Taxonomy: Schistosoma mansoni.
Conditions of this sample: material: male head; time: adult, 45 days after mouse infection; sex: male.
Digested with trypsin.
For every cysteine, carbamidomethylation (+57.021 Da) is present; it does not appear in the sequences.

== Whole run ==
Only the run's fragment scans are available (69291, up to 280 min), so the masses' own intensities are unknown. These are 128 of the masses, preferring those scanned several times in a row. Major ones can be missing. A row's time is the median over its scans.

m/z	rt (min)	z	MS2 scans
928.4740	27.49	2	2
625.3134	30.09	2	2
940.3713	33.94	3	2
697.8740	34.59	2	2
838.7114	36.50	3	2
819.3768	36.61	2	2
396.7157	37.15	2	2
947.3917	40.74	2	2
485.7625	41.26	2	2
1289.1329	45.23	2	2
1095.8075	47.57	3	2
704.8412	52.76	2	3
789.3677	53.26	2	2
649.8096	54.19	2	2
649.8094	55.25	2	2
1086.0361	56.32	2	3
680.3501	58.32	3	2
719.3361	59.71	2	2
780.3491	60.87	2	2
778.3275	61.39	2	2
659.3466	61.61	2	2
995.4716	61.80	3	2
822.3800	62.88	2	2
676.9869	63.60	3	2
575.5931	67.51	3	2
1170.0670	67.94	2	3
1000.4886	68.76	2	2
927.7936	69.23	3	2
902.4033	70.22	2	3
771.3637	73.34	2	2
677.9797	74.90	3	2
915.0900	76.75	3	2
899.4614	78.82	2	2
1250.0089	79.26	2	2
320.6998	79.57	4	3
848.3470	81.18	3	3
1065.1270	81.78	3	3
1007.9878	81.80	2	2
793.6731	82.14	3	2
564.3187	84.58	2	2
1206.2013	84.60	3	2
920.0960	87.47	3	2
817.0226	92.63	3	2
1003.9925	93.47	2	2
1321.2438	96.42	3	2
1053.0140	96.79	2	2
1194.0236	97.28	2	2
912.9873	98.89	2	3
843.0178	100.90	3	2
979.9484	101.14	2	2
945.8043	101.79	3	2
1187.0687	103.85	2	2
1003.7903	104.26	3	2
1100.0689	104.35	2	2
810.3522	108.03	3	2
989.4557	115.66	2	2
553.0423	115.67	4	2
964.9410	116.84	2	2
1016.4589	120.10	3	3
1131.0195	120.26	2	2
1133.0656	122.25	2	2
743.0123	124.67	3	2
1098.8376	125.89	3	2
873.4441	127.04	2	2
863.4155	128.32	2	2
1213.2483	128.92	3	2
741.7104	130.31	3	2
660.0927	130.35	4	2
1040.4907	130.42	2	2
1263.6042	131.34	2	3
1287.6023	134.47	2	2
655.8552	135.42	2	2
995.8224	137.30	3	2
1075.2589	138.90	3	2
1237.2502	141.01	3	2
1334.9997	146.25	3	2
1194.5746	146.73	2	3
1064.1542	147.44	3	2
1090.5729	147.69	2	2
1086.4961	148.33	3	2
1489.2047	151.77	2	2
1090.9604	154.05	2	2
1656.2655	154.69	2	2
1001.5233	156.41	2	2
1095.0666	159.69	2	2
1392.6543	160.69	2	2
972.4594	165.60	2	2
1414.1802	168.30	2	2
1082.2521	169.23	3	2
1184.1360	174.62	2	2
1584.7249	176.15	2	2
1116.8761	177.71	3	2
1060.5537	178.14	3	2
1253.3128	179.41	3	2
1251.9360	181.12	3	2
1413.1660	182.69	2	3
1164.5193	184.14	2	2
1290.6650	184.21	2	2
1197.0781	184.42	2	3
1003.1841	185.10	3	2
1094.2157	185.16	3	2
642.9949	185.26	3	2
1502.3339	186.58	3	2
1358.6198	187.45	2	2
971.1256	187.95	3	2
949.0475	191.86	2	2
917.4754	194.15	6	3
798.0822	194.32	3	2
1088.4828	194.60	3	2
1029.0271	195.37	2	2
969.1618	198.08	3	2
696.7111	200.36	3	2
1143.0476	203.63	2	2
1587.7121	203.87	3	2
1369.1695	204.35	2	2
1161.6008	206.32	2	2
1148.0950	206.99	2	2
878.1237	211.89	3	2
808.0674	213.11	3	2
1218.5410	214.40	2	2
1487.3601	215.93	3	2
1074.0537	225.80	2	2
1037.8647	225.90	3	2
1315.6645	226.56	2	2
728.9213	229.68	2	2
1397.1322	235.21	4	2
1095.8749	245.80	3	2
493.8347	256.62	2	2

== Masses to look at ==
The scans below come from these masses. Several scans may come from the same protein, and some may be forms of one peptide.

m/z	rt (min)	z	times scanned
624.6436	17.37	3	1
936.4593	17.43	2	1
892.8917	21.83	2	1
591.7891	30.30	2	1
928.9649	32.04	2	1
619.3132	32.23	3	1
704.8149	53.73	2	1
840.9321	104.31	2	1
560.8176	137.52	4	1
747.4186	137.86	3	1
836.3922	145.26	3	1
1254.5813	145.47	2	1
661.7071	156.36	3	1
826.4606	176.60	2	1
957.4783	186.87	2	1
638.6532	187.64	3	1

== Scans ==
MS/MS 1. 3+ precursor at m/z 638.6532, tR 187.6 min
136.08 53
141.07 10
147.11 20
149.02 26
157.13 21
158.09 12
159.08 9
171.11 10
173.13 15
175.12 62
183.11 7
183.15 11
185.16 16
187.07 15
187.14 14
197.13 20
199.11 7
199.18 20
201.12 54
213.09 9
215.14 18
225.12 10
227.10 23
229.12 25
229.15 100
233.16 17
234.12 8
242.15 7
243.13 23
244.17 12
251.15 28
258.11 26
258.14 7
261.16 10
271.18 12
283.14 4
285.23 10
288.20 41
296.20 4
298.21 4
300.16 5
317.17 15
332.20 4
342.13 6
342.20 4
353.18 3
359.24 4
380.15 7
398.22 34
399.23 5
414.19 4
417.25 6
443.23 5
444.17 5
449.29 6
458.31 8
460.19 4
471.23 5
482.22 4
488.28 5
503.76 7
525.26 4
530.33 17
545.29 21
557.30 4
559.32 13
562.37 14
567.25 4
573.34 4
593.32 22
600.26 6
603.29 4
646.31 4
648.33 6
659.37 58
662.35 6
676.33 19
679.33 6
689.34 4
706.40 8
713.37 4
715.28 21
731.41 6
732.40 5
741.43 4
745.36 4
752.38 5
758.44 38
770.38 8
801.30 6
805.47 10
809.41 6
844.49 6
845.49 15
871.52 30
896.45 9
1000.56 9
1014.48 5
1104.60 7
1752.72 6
Peptide candidates:
#1 ADAADPEMLELVELEIR (very high, 99%)
Annotation:
| m/z | ion |
|---|---|
| 175.12 | y1 |
| 659.37 | y5 |
| 288.20 | y2 |
| 758.44 | y6 |
| 871.52 | y7 |
| 258.11 | b3 |
| 530.33 | y4 |
| 187.07 | b2 |
| 271.18 | y2-17 |
| 158.09 | y1-17 |
| 159.08 | a2 |
| 1000.56 | y8 |
| 417.25 | y3 |
| 801.30 | b8 |
| 342.13 | int(DPE) |
| 444.17 | b5 |
| 342.20 | int(ELV) |

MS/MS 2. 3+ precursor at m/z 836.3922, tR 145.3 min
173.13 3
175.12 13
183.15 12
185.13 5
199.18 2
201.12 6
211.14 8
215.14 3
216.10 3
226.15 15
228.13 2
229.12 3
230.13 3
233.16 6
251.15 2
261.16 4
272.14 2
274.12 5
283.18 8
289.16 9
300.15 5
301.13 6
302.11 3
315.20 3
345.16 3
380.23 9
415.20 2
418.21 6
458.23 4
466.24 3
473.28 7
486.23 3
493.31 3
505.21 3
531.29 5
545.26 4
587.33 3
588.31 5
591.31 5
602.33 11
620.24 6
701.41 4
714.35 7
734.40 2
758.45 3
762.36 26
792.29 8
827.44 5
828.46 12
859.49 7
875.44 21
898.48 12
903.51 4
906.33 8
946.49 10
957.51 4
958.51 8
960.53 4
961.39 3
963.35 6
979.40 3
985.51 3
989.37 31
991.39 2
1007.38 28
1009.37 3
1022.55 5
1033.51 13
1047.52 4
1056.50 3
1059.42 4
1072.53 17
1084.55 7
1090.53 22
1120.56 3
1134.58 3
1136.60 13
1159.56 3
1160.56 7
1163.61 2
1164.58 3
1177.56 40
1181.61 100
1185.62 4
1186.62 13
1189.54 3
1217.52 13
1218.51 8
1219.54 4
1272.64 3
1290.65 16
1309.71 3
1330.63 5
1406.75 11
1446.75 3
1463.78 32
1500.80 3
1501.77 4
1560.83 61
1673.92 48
Peptide candidates:
#1 HYGFDGDNTPIISGSALCALENR (very high, 99%)
Annotation:
| m/z | ion |
|---|---|
| 1177.56 | y11 |
| 989.37 | b9-18 |
| 1007.38 | b9 |
| 762.36 | y6 |
| 1090.53 | y10 |
| 875.44 | y7 |
| 1072.53 | y10-18 |
| 1290.65 | y12 |
| 175.12 | y1 |
| 1217.52 | b11 |
| 1033.51 | y9 |
| 602.33 | y5 |
| 946.49 | y8 |
| 289.16 | y2 |
| 792.29 | b7 |
| 620.24 | b5 |
| 418.21 | y3 |
| 301.13 | b2 |
| 531.29 | y4 |
| 216.10 | int(GSA) |
| 979.40 | a9 |
| 1159.56 | y11-18 |
| 1272.64 | y12-18 |
| 345.16 | int(ALC) |
| 1500.80 | y14 |
| 505.21 | b4 |
| 272.14 | y2-17 |

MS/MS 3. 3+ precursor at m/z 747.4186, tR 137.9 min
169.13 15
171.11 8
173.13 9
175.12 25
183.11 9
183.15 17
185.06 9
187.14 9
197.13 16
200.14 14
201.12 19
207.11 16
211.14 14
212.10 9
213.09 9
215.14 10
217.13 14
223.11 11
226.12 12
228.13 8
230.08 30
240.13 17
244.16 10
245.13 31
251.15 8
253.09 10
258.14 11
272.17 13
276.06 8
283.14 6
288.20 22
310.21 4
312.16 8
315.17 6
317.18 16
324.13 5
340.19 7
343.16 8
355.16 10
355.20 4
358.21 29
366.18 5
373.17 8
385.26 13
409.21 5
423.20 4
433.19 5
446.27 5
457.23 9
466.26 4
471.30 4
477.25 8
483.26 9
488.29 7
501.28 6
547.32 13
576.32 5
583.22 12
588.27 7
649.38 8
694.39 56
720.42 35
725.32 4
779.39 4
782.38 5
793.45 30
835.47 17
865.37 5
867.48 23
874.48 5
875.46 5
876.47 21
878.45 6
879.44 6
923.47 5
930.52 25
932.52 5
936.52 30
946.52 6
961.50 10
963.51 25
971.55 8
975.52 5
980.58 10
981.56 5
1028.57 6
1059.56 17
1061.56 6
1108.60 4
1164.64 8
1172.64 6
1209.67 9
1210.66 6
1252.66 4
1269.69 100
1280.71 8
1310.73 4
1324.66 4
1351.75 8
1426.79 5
Peptide candidates:
#1 EKDKPFLLPIEHVFTITGR (very high, 99%)
Annotation:
| m/z | ion |
|---|---|
| 1269.69 | y11 |
| 694.39 | y6 |
| 793.45 | y7 |
| 358.21 | int(PFL) |
| 175.12 | y1 |
| 930.52 | y8 |
| 240.13 | b2-18 |
| 1059.56 | y9 |
| 547.32 | y5 |
| 258.14 | b2 |
| 355.16 | b3-18 |
| 483.26 | b4-18 |
| 373.17 | b3 |
| 971.55 | b8 |
| 340.19 | int(PIE) |
| 1172.64 | y10 |
| 366.18 | int(EHV) |
| 446.27 | y4 |
| 576.32 | int(PIEHV) |
| 471.30 | int(PFLL) |
| 1310.73 | b11 |
| 1252.66 | y11-17 |

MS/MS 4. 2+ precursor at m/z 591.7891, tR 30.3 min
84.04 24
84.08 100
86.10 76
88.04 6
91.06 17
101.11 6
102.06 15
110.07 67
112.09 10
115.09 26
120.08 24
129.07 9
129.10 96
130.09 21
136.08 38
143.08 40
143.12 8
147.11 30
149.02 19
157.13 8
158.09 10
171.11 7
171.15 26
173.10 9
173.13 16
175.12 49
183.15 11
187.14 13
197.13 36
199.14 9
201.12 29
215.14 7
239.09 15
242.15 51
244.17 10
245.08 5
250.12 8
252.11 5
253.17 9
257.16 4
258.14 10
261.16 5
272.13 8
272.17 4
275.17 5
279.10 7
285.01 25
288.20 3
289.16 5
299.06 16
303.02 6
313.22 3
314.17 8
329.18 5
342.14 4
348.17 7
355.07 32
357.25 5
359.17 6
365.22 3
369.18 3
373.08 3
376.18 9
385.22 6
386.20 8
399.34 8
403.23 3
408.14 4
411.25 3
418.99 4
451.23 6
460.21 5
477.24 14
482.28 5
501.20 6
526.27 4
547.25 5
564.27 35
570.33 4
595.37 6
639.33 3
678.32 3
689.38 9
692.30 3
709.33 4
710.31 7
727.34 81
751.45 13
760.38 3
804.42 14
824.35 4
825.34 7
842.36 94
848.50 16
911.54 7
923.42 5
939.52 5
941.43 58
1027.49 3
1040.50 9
Peptide candidates:
#1 AAVVDYSTSNR (very high, 99%)
Annotation:
| m/z | ion |
|---|---|
| 842.36 | y7 |
| 727.34 | y6 |
| 941.43 | y8 |
| 242.15 | b3 |
| 175.12 | y1 |
| 143.08 | b2 |
| 136.08 | Y immonium |
| 564.27 | y5 |
| 115.09 | a2 |
| 477.24 | y4 |
| 158.09 | y1-17 |
| 112.09 | R-17 immonium |
| 1040.50 | y9 |
| 314.17 | int(VVD) |
| 272.13 | y2-17 |
| 710.31 | y6-17 |
| 825.34 | y7-17 |
| 88.04 | D immonium |
| 359.17 | y3-17 |
| 289.16 | y2 |
| 923.42 | y8-18 |
| 460.21 | y4-17 |
| 547.25 | y5-17 |
| 824.35 | y7-18 |
| 709.33 | y6-18 |

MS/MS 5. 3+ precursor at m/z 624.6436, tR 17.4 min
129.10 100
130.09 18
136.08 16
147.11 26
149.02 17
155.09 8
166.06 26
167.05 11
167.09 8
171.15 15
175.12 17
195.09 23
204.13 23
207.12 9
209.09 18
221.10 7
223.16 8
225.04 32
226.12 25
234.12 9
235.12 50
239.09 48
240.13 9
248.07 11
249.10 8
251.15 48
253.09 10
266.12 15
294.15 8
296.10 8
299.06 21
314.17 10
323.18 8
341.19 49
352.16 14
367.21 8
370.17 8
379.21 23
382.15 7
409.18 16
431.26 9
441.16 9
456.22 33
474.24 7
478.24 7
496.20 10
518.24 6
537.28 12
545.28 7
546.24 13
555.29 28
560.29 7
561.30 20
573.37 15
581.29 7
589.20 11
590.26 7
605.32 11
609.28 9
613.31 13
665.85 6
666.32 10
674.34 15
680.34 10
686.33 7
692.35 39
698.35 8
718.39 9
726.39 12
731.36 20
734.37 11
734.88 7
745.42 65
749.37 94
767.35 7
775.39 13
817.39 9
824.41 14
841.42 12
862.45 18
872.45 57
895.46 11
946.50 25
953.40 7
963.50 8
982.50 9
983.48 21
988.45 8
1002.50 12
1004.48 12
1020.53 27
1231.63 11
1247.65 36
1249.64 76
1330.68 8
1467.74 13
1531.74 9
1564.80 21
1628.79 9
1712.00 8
Peptide candidates:
#1 DKPHM[Oxidation]NIGTIGHVDHGK (very high, 99%)
Annotation:
| m/z | ion |
|---|---|
| 129.10 | y1-18 |
| 749.37 | y7 |
| 341.19 | y3 |
| 692.35 | y6 |
| 1247.65 | y12 |
| 456.22 | y4 |
| 555.29 | y5 |
| 1020.53 | y10 |
| 147.11 | y1 |
| 226.12 | b2-18 |
| 204.13 | y2 |
| 1564.80 | y15-64 |
| 731.36 | y7-18 |
| 862.45 | y8 |
| 130.09 | y1-17 |
| 409.18 | int(GHVD) |
| 674.34 | y6-18 |
| 352.16 | int(HVD) |
| 1467.74 | y14-64 |
| 1002.50 | y10-18 |
| 537.28 | y5-18 |
| 496.20 | int(PHM[Oxidation]N) |
| 1531.74 | b14 |
| 609.28 | int(PHM[Oxidation]NI) |
| 1628.79 | y15 |
| 1330.68 | y13-64 |
| 294.15 | int(GHV) |
| 323.18 | y3-18 |
| 963.50 | y9 |
| 478.24 | b4 |
| 382.15 | int(PHM[Oxidation]) |

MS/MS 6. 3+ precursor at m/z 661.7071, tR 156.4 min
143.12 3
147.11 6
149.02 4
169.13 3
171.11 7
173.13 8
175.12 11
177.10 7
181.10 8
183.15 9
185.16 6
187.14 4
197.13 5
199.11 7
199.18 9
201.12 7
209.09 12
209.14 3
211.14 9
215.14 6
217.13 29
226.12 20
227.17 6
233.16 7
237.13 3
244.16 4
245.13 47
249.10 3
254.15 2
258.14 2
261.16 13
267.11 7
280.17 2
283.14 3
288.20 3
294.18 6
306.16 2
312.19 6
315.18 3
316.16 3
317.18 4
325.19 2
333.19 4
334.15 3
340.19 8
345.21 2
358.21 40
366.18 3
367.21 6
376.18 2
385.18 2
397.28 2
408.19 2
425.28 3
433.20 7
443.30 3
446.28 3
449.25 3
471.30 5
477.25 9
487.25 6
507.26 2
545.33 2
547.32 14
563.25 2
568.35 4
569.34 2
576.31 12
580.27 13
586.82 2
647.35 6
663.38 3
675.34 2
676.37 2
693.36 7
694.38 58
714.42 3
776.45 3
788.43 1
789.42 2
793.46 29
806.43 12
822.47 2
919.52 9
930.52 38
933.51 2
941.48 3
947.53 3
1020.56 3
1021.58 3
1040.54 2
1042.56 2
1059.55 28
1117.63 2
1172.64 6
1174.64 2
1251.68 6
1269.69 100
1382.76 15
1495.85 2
Relative to scan 3, this peptide measures about 257.13 Da lighter. The peaks in common include scan 3's y4, y5, y6, y7, y8, y9, y10 and y11. Moved by the same mass: scan 3's b8 to 714.42 (b6 here).
Peptide candidates:
#1 DKPFLLPIEHVFTITGR (very high, 99%)
Annotation:
| m/z | ion |
|---|---|
| 1269.69 | y11 |
| 694.38 | y6 |
| 245.13 | int(PF) |
| 358.21 | int(PFL) |
| 930.52 | y8 |
| 217.13 | int(PF-28) |
| 793.46 | y7 |
| 1059.55 | y9 |
| 226.12 | b2-18 |
| 1382.76 | y12 |
| 547.32 | y5 |
| 261.16 | int(FL) |
| 576.31 | int(PIEHV) |
| 175.12 | y1 |
| 211.14 | int(LP) |
| 477.25 | int(PIEH) |
| 183.15 | int(LP-28) |
| 199.18 | int(LL-28) |
| 340.19 | int(PIE) |
| 267.11 | int(EH) |
| 233.16 | int(FL-28) |
| 1251.68 | y11-18 |
| 215.14 | int(TI) |
| 1172.64 | y10 |
| 227.17 | int(LL) |
| 471.30 | int(PFLL) |
| 197.13 | int(TI-18) |
| 333.19 | y3 |
| 187.14 | int(TI-28) |
| 568.35 | int(PFLLP) |
| 315.18 | y3-18 |
| 237.13 | int(HV) |
| 446.28 | y4 |
| 316.16 | y3-17 |
| 209.14 | int(HV-28) |
| 366.18 | int(EHV) |
| 249.10 | int(EH-18) |
| 714.42 | b6 |
| 676.37 | y6-18 |
| 1495.85 | y13 |
| 586.82 | y10^2+ |

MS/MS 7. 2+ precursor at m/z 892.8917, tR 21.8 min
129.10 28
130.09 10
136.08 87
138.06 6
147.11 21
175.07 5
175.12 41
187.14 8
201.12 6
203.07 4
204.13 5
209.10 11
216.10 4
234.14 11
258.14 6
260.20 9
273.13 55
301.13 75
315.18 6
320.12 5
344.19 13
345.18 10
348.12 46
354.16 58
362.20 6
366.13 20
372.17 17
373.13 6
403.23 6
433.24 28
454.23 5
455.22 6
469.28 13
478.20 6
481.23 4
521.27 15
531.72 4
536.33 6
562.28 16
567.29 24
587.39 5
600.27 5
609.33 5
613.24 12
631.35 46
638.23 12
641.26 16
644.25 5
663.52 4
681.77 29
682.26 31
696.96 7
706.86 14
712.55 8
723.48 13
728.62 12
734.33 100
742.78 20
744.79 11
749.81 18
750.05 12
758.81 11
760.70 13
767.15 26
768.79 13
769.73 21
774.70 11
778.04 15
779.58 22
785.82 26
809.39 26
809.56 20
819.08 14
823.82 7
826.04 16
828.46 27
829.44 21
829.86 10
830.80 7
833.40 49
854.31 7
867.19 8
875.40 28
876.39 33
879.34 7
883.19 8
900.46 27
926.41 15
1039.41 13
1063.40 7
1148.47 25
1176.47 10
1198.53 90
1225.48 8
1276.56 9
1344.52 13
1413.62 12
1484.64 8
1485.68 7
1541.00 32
Peptide candidates:
#1 HYAHTDCPGHADYIK (very high, 99%)
Annotation:
| m/z | ion |
|---|---|
| 734.33 | y13-17^2+ |
| 136.08 | Y immonium |
| 301.13 | b2 |
| 354.16 | b3-18 |
| 273.13 | a2 |
| 681.77 | b12^2+ |
| 129.10 | y1-18 |
| 900.46 | y8 |
| 1148.47 | a10 |
| 147.11 | y1 |
| 372.17 | b3 |
| 1039.41 | b9 |
| 1344.52 | b12-18 |
| 1413.62 | y12 |
| 1176.47 | b10 |
| 130.09 | y1-17 |
| 260.20 | y2 |
| 1276.56 | y11 |
| 1484.64 | y13 |
| 478.20 | int(PGHAD) |
| 609.33 | y5 |

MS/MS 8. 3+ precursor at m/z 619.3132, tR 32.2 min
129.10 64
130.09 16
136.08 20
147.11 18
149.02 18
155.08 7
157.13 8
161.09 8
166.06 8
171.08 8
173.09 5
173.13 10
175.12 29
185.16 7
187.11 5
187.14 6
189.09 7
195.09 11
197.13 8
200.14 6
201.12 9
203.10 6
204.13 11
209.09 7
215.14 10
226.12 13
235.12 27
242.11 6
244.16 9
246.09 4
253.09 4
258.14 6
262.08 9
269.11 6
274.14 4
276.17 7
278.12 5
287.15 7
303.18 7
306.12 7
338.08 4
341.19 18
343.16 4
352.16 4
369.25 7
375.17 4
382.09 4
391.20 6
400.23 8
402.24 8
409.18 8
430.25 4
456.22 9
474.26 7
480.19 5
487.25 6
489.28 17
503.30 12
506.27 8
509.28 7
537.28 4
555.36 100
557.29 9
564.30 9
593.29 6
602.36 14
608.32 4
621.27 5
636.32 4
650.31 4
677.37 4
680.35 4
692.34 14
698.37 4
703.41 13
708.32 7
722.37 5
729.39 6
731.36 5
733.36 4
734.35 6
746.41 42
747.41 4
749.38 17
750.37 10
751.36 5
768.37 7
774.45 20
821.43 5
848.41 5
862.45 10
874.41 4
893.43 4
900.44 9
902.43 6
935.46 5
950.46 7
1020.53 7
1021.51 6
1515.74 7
Against scan 5, this peptide measures about 15.99 Da lighter. The peaks in common include scan 5's y1, y2, y3, y4, y6, y7, y8 and y10. Moved by the same mass: that scan's b14 to 1515.74.
Peptide candidates:
#1 DKPHMNIGTIGHVDHGK (very high, 99%)
Annotation:
| m/z | ion |
|---|---|
| 129.10 | y1-18 |
| 341.19 | y3 |
| 147.11 | y1 |
| 749.38 | y7 |
| 130.09 | y1-17 |
| 692.34 | y6 |
| 226.12 | b2-18 |
| 204.13 | y2 |
| 862.45 | y8 |
| 456.22 | y4 |
| 1515.74 | b14 |
| 1020.53 | y10 |
| 731.36 | y7-18 |
| 187.11 | y2-17 |
| 893.43 | b8 |
| 537.28 | y5-18 |

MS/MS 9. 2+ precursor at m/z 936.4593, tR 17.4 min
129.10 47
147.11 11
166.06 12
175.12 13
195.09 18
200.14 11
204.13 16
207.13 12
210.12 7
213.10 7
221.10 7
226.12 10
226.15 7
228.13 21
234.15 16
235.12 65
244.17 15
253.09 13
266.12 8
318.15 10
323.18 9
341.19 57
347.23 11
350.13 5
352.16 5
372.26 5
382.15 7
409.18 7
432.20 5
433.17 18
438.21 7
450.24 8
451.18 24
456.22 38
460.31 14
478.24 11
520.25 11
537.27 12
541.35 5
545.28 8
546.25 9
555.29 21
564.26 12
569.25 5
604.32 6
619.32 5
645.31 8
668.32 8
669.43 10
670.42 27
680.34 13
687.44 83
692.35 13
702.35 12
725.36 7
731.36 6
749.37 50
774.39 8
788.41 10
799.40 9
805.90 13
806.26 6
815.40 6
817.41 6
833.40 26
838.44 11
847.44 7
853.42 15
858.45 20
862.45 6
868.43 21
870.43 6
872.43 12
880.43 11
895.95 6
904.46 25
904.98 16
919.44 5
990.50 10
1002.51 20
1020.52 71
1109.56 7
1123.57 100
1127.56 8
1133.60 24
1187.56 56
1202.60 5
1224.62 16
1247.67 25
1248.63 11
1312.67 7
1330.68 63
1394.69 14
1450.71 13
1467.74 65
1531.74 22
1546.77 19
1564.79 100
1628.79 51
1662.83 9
Same neutral mass as scan 5, at another charge and at about the same time. The peaks in common include scan 5's y4, y5, y6, y7, y8, y10, y12 and y15.
Peptide candidates:
#1 DKPHM[Oxidation]NIGTIGHVDHGK (very high, 99%)
Annotation:
| m/z | ion |
|---|---|
| 1564.79 | y15-64 |
| 1123.57 | b10 |
| 1020.52 | y10 |
| 1467.74 | y14-64 |
| 1330.68 | y13-64 |
| 341.19 | b3 |
| 1628.79 | y15 |
| 749.37 | y7 |
| 129.10 | y1-18 |
| 456.22 | y4 |
| 904.46 | precursor-64^2+ |
| 1247.67 | y12 |
| 1133.60 | y11 |
| 1531.74 | b14 |
| 555.29 | y5 |
| 1002.51 | y10-18 |
| 204.13 | y2 |
| 1394.69 | y13 |
| 692.35 | y6 |
| 805.90 | y15-18^2+ |
| 537.27 | y5-18 |
| 478.24 | b4 |
| 147.11 | y1 |
| 226.12 | b2-18 |
| 788.41 | b7-64 |
| 450.24 | a4 |
| 382.15 | int(PHM[Oxidation]) |
| 438.21 | y4-18 |
| 409.18 | int(GHVD) |
| 870.43 | y16-17^2+ |
| 862.45 | y8 |
| 731.36 | y7-18 |
| 352.16 | int(HVD) |

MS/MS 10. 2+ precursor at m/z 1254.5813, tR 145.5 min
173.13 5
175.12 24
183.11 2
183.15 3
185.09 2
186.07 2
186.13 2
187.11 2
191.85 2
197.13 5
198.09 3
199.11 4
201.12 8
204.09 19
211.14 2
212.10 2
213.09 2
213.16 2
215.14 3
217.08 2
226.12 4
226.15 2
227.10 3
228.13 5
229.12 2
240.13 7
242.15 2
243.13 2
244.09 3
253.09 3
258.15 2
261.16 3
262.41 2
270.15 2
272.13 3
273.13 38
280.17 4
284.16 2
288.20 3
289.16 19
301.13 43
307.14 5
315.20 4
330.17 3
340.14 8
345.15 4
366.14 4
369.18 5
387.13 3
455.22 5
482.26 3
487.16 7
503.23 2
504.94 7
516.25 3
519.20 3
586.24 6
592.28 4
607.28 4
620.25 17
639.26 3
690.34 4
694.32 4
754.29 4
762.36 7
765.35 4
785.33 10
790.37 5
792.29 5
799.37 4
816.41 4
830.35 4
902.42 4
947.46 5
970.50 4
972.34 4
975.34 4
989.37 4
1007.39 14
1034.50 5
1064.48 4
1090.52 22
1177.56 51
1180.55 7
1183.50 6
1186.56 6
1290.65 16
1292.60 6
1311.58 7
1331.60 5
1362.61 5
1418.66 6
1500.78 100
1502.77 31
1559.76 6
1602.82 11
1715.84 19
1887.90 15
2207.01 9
Peptide candidates:
#1 HYGFDGDNTPIISGSALCALENR with an M+1 precursor (high, 90%)
Annotation:
| m/z | ion |
|---|---|
| 1500.78 | y14 |
| 1177.56 | y11 |
| 301.13 | b2 |
| 273.13 | a2 |
| 175.12 | y1 |
| 1090.52 | y10 |
| 1715.84 | y16 |
| 289.16 | y2 |
| 620.25 | b5 |
| 1290.65 | y12 |
| 1887.90 | y18 |
| 1007.39 | b9 |
| 2207.01 | y21 |
| 201.12 | int(IS) |
| 340.14 | b3-18 |
| 240.13 | int(ISG-18) |
| 762.36 | y6 |
| 792.29 | b7 |
| 989.37 | b9-18 |
| 199.11 | int(TP) |
| 272.13 | y2-17 |
| 183.15 | int(PI-28) |
| 244.09 | int(EN) |
| 215.14 | int(LE-28) |
| 243.13 | int(LE) |
| 258.15 | int(ISG) |
| 211.14 | int(PI) |
| 183.11 | int(IS-18) |

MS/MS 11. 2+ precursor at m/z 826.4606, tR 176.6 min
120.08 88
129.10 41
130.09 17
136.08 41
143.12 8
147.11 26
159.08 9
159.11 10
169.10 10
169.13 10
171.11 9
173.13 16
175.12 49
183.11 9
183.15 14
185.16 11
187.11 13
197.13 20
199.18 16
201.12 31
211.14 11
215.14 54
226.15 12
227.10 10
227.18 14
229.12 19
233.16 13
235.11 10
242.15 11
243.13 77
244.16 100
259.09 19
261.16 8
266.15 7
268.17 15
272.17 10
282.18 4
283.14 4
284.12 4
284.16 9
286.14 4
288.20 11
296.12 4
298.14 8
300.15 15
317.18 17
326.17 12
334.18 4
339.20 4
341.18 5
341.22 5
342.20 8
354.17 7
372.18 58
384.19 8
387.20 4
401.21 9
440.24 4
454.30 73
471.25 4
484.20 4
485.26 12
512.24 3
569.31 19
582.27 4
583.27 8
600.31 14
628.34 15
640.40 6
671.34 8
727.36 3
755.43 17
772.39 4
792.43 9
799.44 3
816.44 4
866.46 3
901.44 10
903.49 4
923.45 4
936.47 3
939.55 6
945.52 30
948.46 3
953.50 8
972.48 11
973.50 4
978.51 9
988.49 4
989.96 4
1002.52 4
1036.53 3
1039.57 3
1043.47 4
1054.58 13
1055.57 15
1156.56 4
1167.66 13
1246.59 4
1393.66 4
Peptide candidates:
#1 IEELLDAIDSVPLPK (very high, 99%)
Annotation:
| m/z | ion |
|---|---|
| 244.16 | y2 |
| 243.13 | b2 |
| 454.30 | y4 |
| 372.18 | b3 |
| 215.14 | a2 |
| 129.10 | y1-18 |
| 147.11 | y1 |
| 755.43 | y7 |
| 130.09 | y1-17 |
| 300.15 | int(LDA) |
| 1167.66 | y11 |
| 1054.58 | y10 |
| 485.26 | b4 |
| 226.15 | y2-18 |
| 284.16 | int(SVP) |
| 342.20 | int(LLD) |
| 266.15 | int(SVP-18) |
| 354.17 | b3-18 |
| 939.55 | y9 |
| 640.40 | y6 |

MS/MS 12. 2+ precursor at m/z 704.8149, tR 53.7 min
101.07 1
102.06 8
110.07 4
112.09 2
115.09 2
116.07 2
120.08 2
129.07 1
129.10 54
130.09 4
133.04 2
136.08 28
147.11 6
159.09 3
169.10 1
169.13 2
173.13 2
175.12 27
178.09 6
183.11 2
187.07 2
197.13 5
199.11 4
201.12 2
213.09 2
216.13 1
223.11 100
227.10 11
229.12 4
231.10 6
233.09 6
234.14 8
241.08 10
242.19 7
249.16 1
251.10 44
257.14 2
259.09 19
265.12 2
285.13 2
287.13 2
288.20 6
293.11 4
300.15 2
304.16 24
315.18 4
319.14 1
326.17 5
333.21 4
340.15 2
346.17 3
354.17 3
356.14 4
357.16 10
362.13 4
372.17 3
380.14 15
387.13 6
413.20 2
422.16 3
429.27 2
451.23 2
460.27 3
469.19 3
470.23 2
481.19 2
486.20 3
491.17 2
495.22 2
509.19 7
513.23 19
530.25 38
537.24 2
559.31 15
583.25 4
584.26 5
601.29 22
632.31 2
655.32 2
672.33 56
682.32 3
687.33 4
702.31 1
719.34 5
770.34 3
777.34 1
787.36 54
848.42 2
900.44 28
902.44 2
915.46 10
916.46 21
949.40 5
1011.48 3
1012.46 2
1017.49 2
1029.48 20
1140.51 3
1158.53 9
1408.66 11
Peptide candidates:
#1 SYEEIDAAPEER (very high, 99%)
Annotation:
| m/z | ion |
|---|---|
| 223.11 | a2 |
| 672.33 | y6 |
| 787.36 | y7 |
| 251.10 | b2 |
| 530.25 | y4 |
| 900.44 | y8 |
| 136.08 | Y immonium |
| 175.12 | y1 |
| 304.16 | y2 |
| 601.29 | y5 |
| 1029.48 | y9 |
| 513.23 | y4-17 |
| 259.09 | int(EE) |
| 380.14 | b3 |
| 227.10 | int(PE) |
| 241.08 | int(EE-18) |
| 1158.53 | y10 |
| 102.06 | E immonium |
| 509.19 | b4 |
| 231.10 | int(EE-28) |
| 233.09 | b2-18 |
| 584.26 | y5-17 |
| 356.14 | int(PEE) |
| 293.11 | int(YE) |
| 229.12 | int(ID) |
| 199.11 | int(PE-28) |
| 362.13 | b3-18 |
| 422.16 | int(YEE) |
| 1140.51 | y10-18 |
| 354.17 | int(EEI-18) |
| 372.17 | int(EEI) |
| 265.12 | int(YE-28) |
| 287.13 | y2-17 |
| 201.12 | int(ID-28) |
| 300.15 | int(IDA) |
| 112.09 | R-17 immonium |
| 491.17 | b4-18 |
| 481.19 | a4 |
| 1012.46 | y9-17 |
| 187.07 | int(DA) |
| 169.10 | int(AP) |

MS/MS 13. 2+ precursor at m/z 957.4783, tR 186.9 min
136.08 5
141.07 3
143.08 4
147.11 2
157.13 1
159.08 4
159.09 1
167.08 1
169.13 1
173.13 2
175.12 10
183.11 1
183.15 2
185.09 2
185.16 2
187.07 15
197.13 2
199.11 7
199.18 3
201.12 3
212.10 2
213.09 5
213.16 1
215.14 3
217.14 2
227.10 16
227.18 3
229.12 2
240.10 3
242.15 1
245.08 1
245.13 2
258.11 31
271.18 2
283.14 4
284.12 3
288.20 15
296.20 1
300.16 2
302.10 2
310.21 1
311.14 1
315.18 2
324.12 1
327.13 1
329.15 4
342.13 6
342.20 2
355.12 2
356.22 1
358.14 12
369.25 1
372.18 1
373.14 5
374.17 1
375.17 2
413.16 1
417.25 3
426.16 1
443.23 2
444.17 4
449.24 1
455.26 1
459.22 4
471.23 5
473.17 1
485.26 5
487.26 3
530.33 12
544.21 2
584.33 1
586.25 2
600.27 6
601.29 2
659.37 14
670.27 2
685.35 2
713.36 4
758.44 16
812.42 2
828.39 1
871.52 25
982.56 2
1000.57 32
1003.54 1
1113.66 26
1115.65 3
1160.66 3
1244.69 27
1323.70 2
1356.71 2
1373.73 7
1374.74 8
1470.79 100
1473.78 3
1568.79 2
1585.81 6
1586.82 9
The same neutral mass as scan 1, in a different charge state. The peaks in common include scan 1's y1, y2, y3, y4, y5, y6, y7 and y8.
Peptide candidates:
#1 ADAADPEMLELVELEIR (very high, 99%)
Annotation:
| m/z | ion |
|---|---|
| 1470.79 | y12 |
| 1000.57 | y8 |
| 258.11 | b3 |
| 1244.69 | y10 |
| 1113.66 | y9 |
| 871.52 | y7 |
| 227.10 | int(PE) |
| 758.44 | y6 |
| 288.20 | y2 |
| 187.07 | b2 |
| 659.37 | y5 |
| 358.14 | int(PEM) |
| 530.33 | y4 |
| 175.12 | y1 |
| 1586.82 | y13 isotope |
| 1374.74 | y11 isotope |
| 199.11 | int(PE-28) |
| 1373.73 | y11 |
| 342.13 | int(DPE) |
| 600.27 | int(PEMLE) |
| 1585.81 | y13 |
| 213.09 | int(DP) |
| 373.14 | int(DAAD) |
| 471.23 | int(PEML) |
| 485.26 | int(ELEI) |
| 329.15 | b4 |
| 713.36 | int(PEMLEL) |
| 159.08 | a2 |
| 444.17 | b5 |
| 143.08 | int(AA) |
| 284.12 | int(ADP) |
| 417.25 | y3 |
| 487.26 | int(MLEL) |
| 201.12 | int(VE-28) |
| 240.10 | b3-18 |
| 982.56 | y8-18 |
| 185.09 | int(DP-28) |
| 670.27 | b7 |
| 342.20 | int(ELV) |
| 217.14 | int(ML-28) |
| 229.12 | int(VE) |
| 245.13 | int(ML) |
| 1356.71 | y11-17 |
| 185.16 | int(LV-28) |
| 1568.79 | y13-17 |
| 271.18 | y2-17 |
| 311.14 | b4-18 |
| 213.16 | int(LV) |
| 356.22 | int(LEL) |
| 413.16 | int(ADPE) |
| 426.16 | b5-18 |
| 374.17 | int(EML) |
| 324.12 | int(DPE-18) |
| 473.17 | int(DPEM) |

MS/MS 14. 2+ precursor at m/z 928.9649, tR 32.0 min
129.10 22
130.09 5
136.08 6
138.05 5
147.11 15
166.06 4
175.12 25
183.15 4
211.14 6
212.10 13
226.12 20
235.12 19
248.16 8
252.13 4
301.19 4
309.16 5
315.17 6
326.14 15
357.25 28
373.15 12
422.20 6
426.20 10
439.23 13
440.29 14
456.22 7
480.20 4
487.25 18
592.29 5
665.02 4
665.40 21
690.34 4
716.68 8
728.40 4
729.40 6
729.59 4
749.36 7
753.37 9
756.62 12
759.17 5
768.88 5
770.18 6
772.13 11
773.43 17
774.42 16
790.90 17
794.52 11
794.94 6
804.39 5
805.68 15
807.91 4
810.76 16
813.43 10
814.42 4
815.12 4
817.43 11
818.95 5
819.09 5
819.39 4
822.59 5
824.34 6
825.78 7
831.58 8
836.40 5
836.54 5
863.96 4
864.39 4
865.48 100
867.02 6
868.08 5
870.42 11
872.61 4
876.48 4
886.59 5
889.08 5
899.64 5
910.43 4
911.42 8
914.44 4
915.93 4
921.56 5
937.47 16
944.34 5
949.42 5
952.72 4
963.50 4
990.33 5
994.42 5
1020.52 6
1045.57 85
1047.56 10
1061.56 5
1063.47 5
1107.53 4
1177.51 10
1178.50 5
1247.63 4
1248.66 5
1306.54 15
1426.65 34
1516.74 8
Peptide candidates:
#1 DKPHMNIGTIGHVDHGK with an M+1 precursor (moderate, 75%)
Annotation:
| m/z | ion |
|---|---|
| 129.10 | y1-18 |
| 226.12 | b2-18 |
| 147.11 | y1 |
| 456.22 | y4 |
| 749.36 | y7 |
| 1020.52 | y10 |
| 130.09 | y1-17 |
| 836.40 | b7 |
| 963.50 | y9 |
| 819.39 | b7-17 |
| 1247.63 | y12 |

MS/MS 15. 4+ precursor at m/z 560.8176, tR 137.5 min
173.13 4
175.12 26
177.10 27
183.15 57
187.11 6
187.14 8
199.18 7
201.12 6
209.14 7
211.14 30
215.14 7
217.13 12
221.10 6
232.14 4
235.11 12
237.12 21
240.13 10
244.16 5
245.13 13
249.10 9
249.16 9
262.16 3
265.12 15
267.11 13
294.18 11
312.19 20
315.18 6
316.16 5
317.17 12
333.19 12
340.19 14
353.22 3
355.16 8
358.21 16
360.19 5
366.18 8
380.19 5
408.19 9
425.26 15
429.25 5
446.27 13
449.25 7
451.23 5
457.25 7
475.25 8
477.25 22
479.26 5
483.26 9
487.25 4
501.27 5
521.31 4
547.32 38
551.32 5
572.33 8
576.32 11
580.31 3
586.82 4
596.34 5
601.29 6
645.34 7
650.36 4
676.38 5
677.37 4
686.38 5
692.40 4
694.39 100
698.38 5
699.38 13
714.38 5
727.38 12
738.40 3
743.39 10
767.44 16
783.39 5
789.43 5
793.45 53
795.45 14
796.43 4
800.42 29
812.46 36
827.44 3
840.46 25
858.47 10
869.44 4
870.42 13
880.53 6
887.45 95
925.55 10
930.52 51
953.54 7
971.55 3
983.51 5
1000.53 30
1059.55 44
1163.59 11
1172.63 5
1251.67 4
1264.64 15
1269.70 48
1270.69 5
The same neutral mass as scan 3, at another charge and at about the same time. The peaks in common include scan 3's y4, y5, y6, y7, y8, y9, y10 and y11.
Peptide candidates:
#1 EKDKPFLLPIEHVFTITGR (very high, 99%)
Annotation:
| m/z | ion |
|---|---|
| 694.39 | y6 |
| 793.45 | y7 |
| 930.52 | y8 |
| 1269.70 | y11 |
| 1059.55 | y9 |
| 547.32 | y5 |
| 175.12 | y1 |
| 840.46 | b7-18 |
| 477.25 | int(PIEH) |
| 358.21 | int(PFL) |
| 340.19 | int(PIE) |
| 446.27 | y4 |
| 333.19 | y3 |
| 727.38 | b6-18 |
| 576.32 | int(PIEHV) |
| 858.47 | b7 |
| 240.13 | b2-18 |
| 483.26 | b4-18 |
| 355.16 | b3-18 |
| 366.18 | int(EHV) |
| 457.25 | y8-17^2+ |
| 953.54 | b8-18 |
| 315.18 | y3-18 |
| 380.19 | int(IEH) |
| 316.16 | y3-17 |
| 479.26 | int(IEHV) |
| 429.25 | y4-17 |
| 501.27 | b4 |
| 1172.63 | y10 |
| 586.82 | y10^2+ |
| 232.14 | y2 |
| 1251.67 | y11-18 |
| 677.37 | y6-17 |
| 971.55 | b8 |

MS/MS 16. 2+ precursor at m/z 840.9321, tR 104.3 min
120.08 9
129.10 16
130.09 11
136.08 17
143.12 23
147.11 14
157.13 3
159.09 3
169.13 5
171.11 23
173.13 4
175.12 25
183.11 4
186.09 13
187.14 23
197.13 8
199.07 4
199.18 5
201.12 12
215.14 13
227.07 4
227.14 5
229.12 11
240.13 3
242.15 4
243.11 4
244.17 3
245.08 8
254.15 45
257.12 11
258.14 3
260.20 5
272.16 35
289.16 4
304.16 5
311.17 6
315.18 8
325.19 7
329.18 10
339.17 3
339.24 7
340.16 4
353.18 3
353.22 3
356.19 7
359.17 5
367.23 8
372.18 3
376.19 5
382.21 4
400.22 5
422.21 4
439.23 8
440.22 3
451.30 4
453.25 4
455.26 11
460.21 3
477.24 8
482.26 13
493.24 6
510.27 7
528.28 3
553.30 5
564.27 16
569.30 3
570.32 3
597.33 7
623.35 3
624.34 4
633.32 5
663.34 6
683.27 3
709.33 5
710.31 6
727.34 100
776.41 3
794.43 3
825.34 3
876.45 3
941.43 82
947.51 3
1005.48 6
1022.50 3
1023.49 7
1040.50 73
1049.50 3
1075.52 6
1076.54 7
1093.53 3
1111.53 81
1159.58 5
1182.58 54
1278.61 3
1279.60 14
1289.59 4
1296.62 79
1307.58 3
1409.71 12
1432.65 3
Relative to scan 4, the neutral mass is about 498.29 Da heavier. Recurring here: scan 4's y1, y2, y4, y5, y6, y8 and y9.
Peptide candidates:
#1 GITINAAVVDYSTSNR (very high, 99%)
Annotation:
| m/z | ion |
|---|---|
| 727.34 | y6 |
| 941.43 | y8 |
| 1111.53 | y10 |
| 1296.62 | y12 |
| 1040.50 | y9 |
| 1182.58 | y11 |
| 254.15 | b3-18 |
| 272.16 | b3 |
| 175.12 | y1 |
| 143.12 | a2 |
| 171.11 | b2 |
| 187.14 | int(IT-28) |
| 136.08 | Y immonium |
| 564.27 | y5 |
| 1279.60 | y12-17 |
| 215.14 | int(IT) |
| 482.26 | b5-17 |
| 186.09 | int(NA) |
| 1409.71 | y13 |
| 257.12 | int(NAA) |
| 329.18 | int(TIN) |
| 477.24 | y4 |
| 367.23 | b4-18 |
| 197.13 | int(IT-18) |
| 356.19 | int(NAAV) |
| 311.17 | int(TIN-18) |
| 710.31 | y6-17 |
| 709.33 | y6-18 |
| 553.30 | b6-17 |
| 376.19 | y3 |
| 359.17 | y3-17 |
| 242.15 | int(AAV) |
| 289.16 | y2 |
| 624.34 | b7-17 |
| 570.32 | b6 |
| 1278.61 | y12-18 |
| 460.21 | y4-17 |
| 1093.53 | y10-18 |
| 244.17 | a3 |
| 623.35 | b7-18 |

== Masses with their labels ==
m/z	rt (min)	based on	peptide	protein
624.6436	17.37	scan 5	DKPHM[Oxidation]NIGTIGHVDHGK	Elongation factor Tu (G4V780)
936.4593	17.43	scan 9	DKPHM[Oxidation]NIGTIGHVDHGK	Elongation factor Tu (G4V780)
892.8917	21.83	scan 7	HYAHTDCPGHADYIK	Elongation factor Tu (G4V780)
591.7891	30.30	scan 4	AAVVDYSTSNR	Elongation factor Tu (G4V780)
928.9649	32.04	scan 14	DKPHMNIGTIGHVDHGK with an M+1 precursor (uncertain)	Elongation factor Tu (G4V780), if the peptide is right
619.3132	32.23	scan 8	DKPHMNIGTIGHVDHGK	Elongation factor Tu (G4V780)
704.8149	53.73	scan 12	SYEEIDAAPEER	Elongation factor Tu (G4V780)
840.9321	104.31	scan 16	GITINAAVVDYSTSNR	Elongation factor Tu (G4V780)
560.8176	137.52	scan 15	EKDKPFLLPIEHVFTITGR	Elongation factor Tu (G4V780)
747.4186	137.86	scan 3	EKDKPFLLPIEHVFTITGR	Elongation factor Tu (G4V780)
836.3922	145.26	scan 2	HYGFDGDNTPIISGSALCALENR	Elongation factor Tu (G4V780)
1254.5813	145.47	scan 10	HYGFDGDNTPIISGSALCALENR with an M+1 precursor	Elongation factor Tu (G4V780)
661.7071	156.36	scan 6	DKPFLLPIEHVFTITGR	Elongation factor Tu (G4V780)
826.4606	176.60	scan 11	IEELLDAIDSVPLPK	Elongation factor Tu (G4V780)
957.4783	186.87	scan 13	ADAADPEMLELVELEIR	Elongation factor Tu (G4V780)
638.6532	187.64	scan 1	ADAADPEMLELVELEIR	Elongation factor Tu (G4V780)

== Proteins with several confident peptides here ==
- Scans 1, 2, 3, 4, 5, 6, 7, 8, 9, 10, 11, 12, 13, 15 and 16: 10 peptides of Elongation factor Tu (G4V780). These scans cover residues 44-60, 81-92, 95-125, 173-189, 194-216, 225-239 and 241-259 of its 438 residues. Scan 14 may belong here too.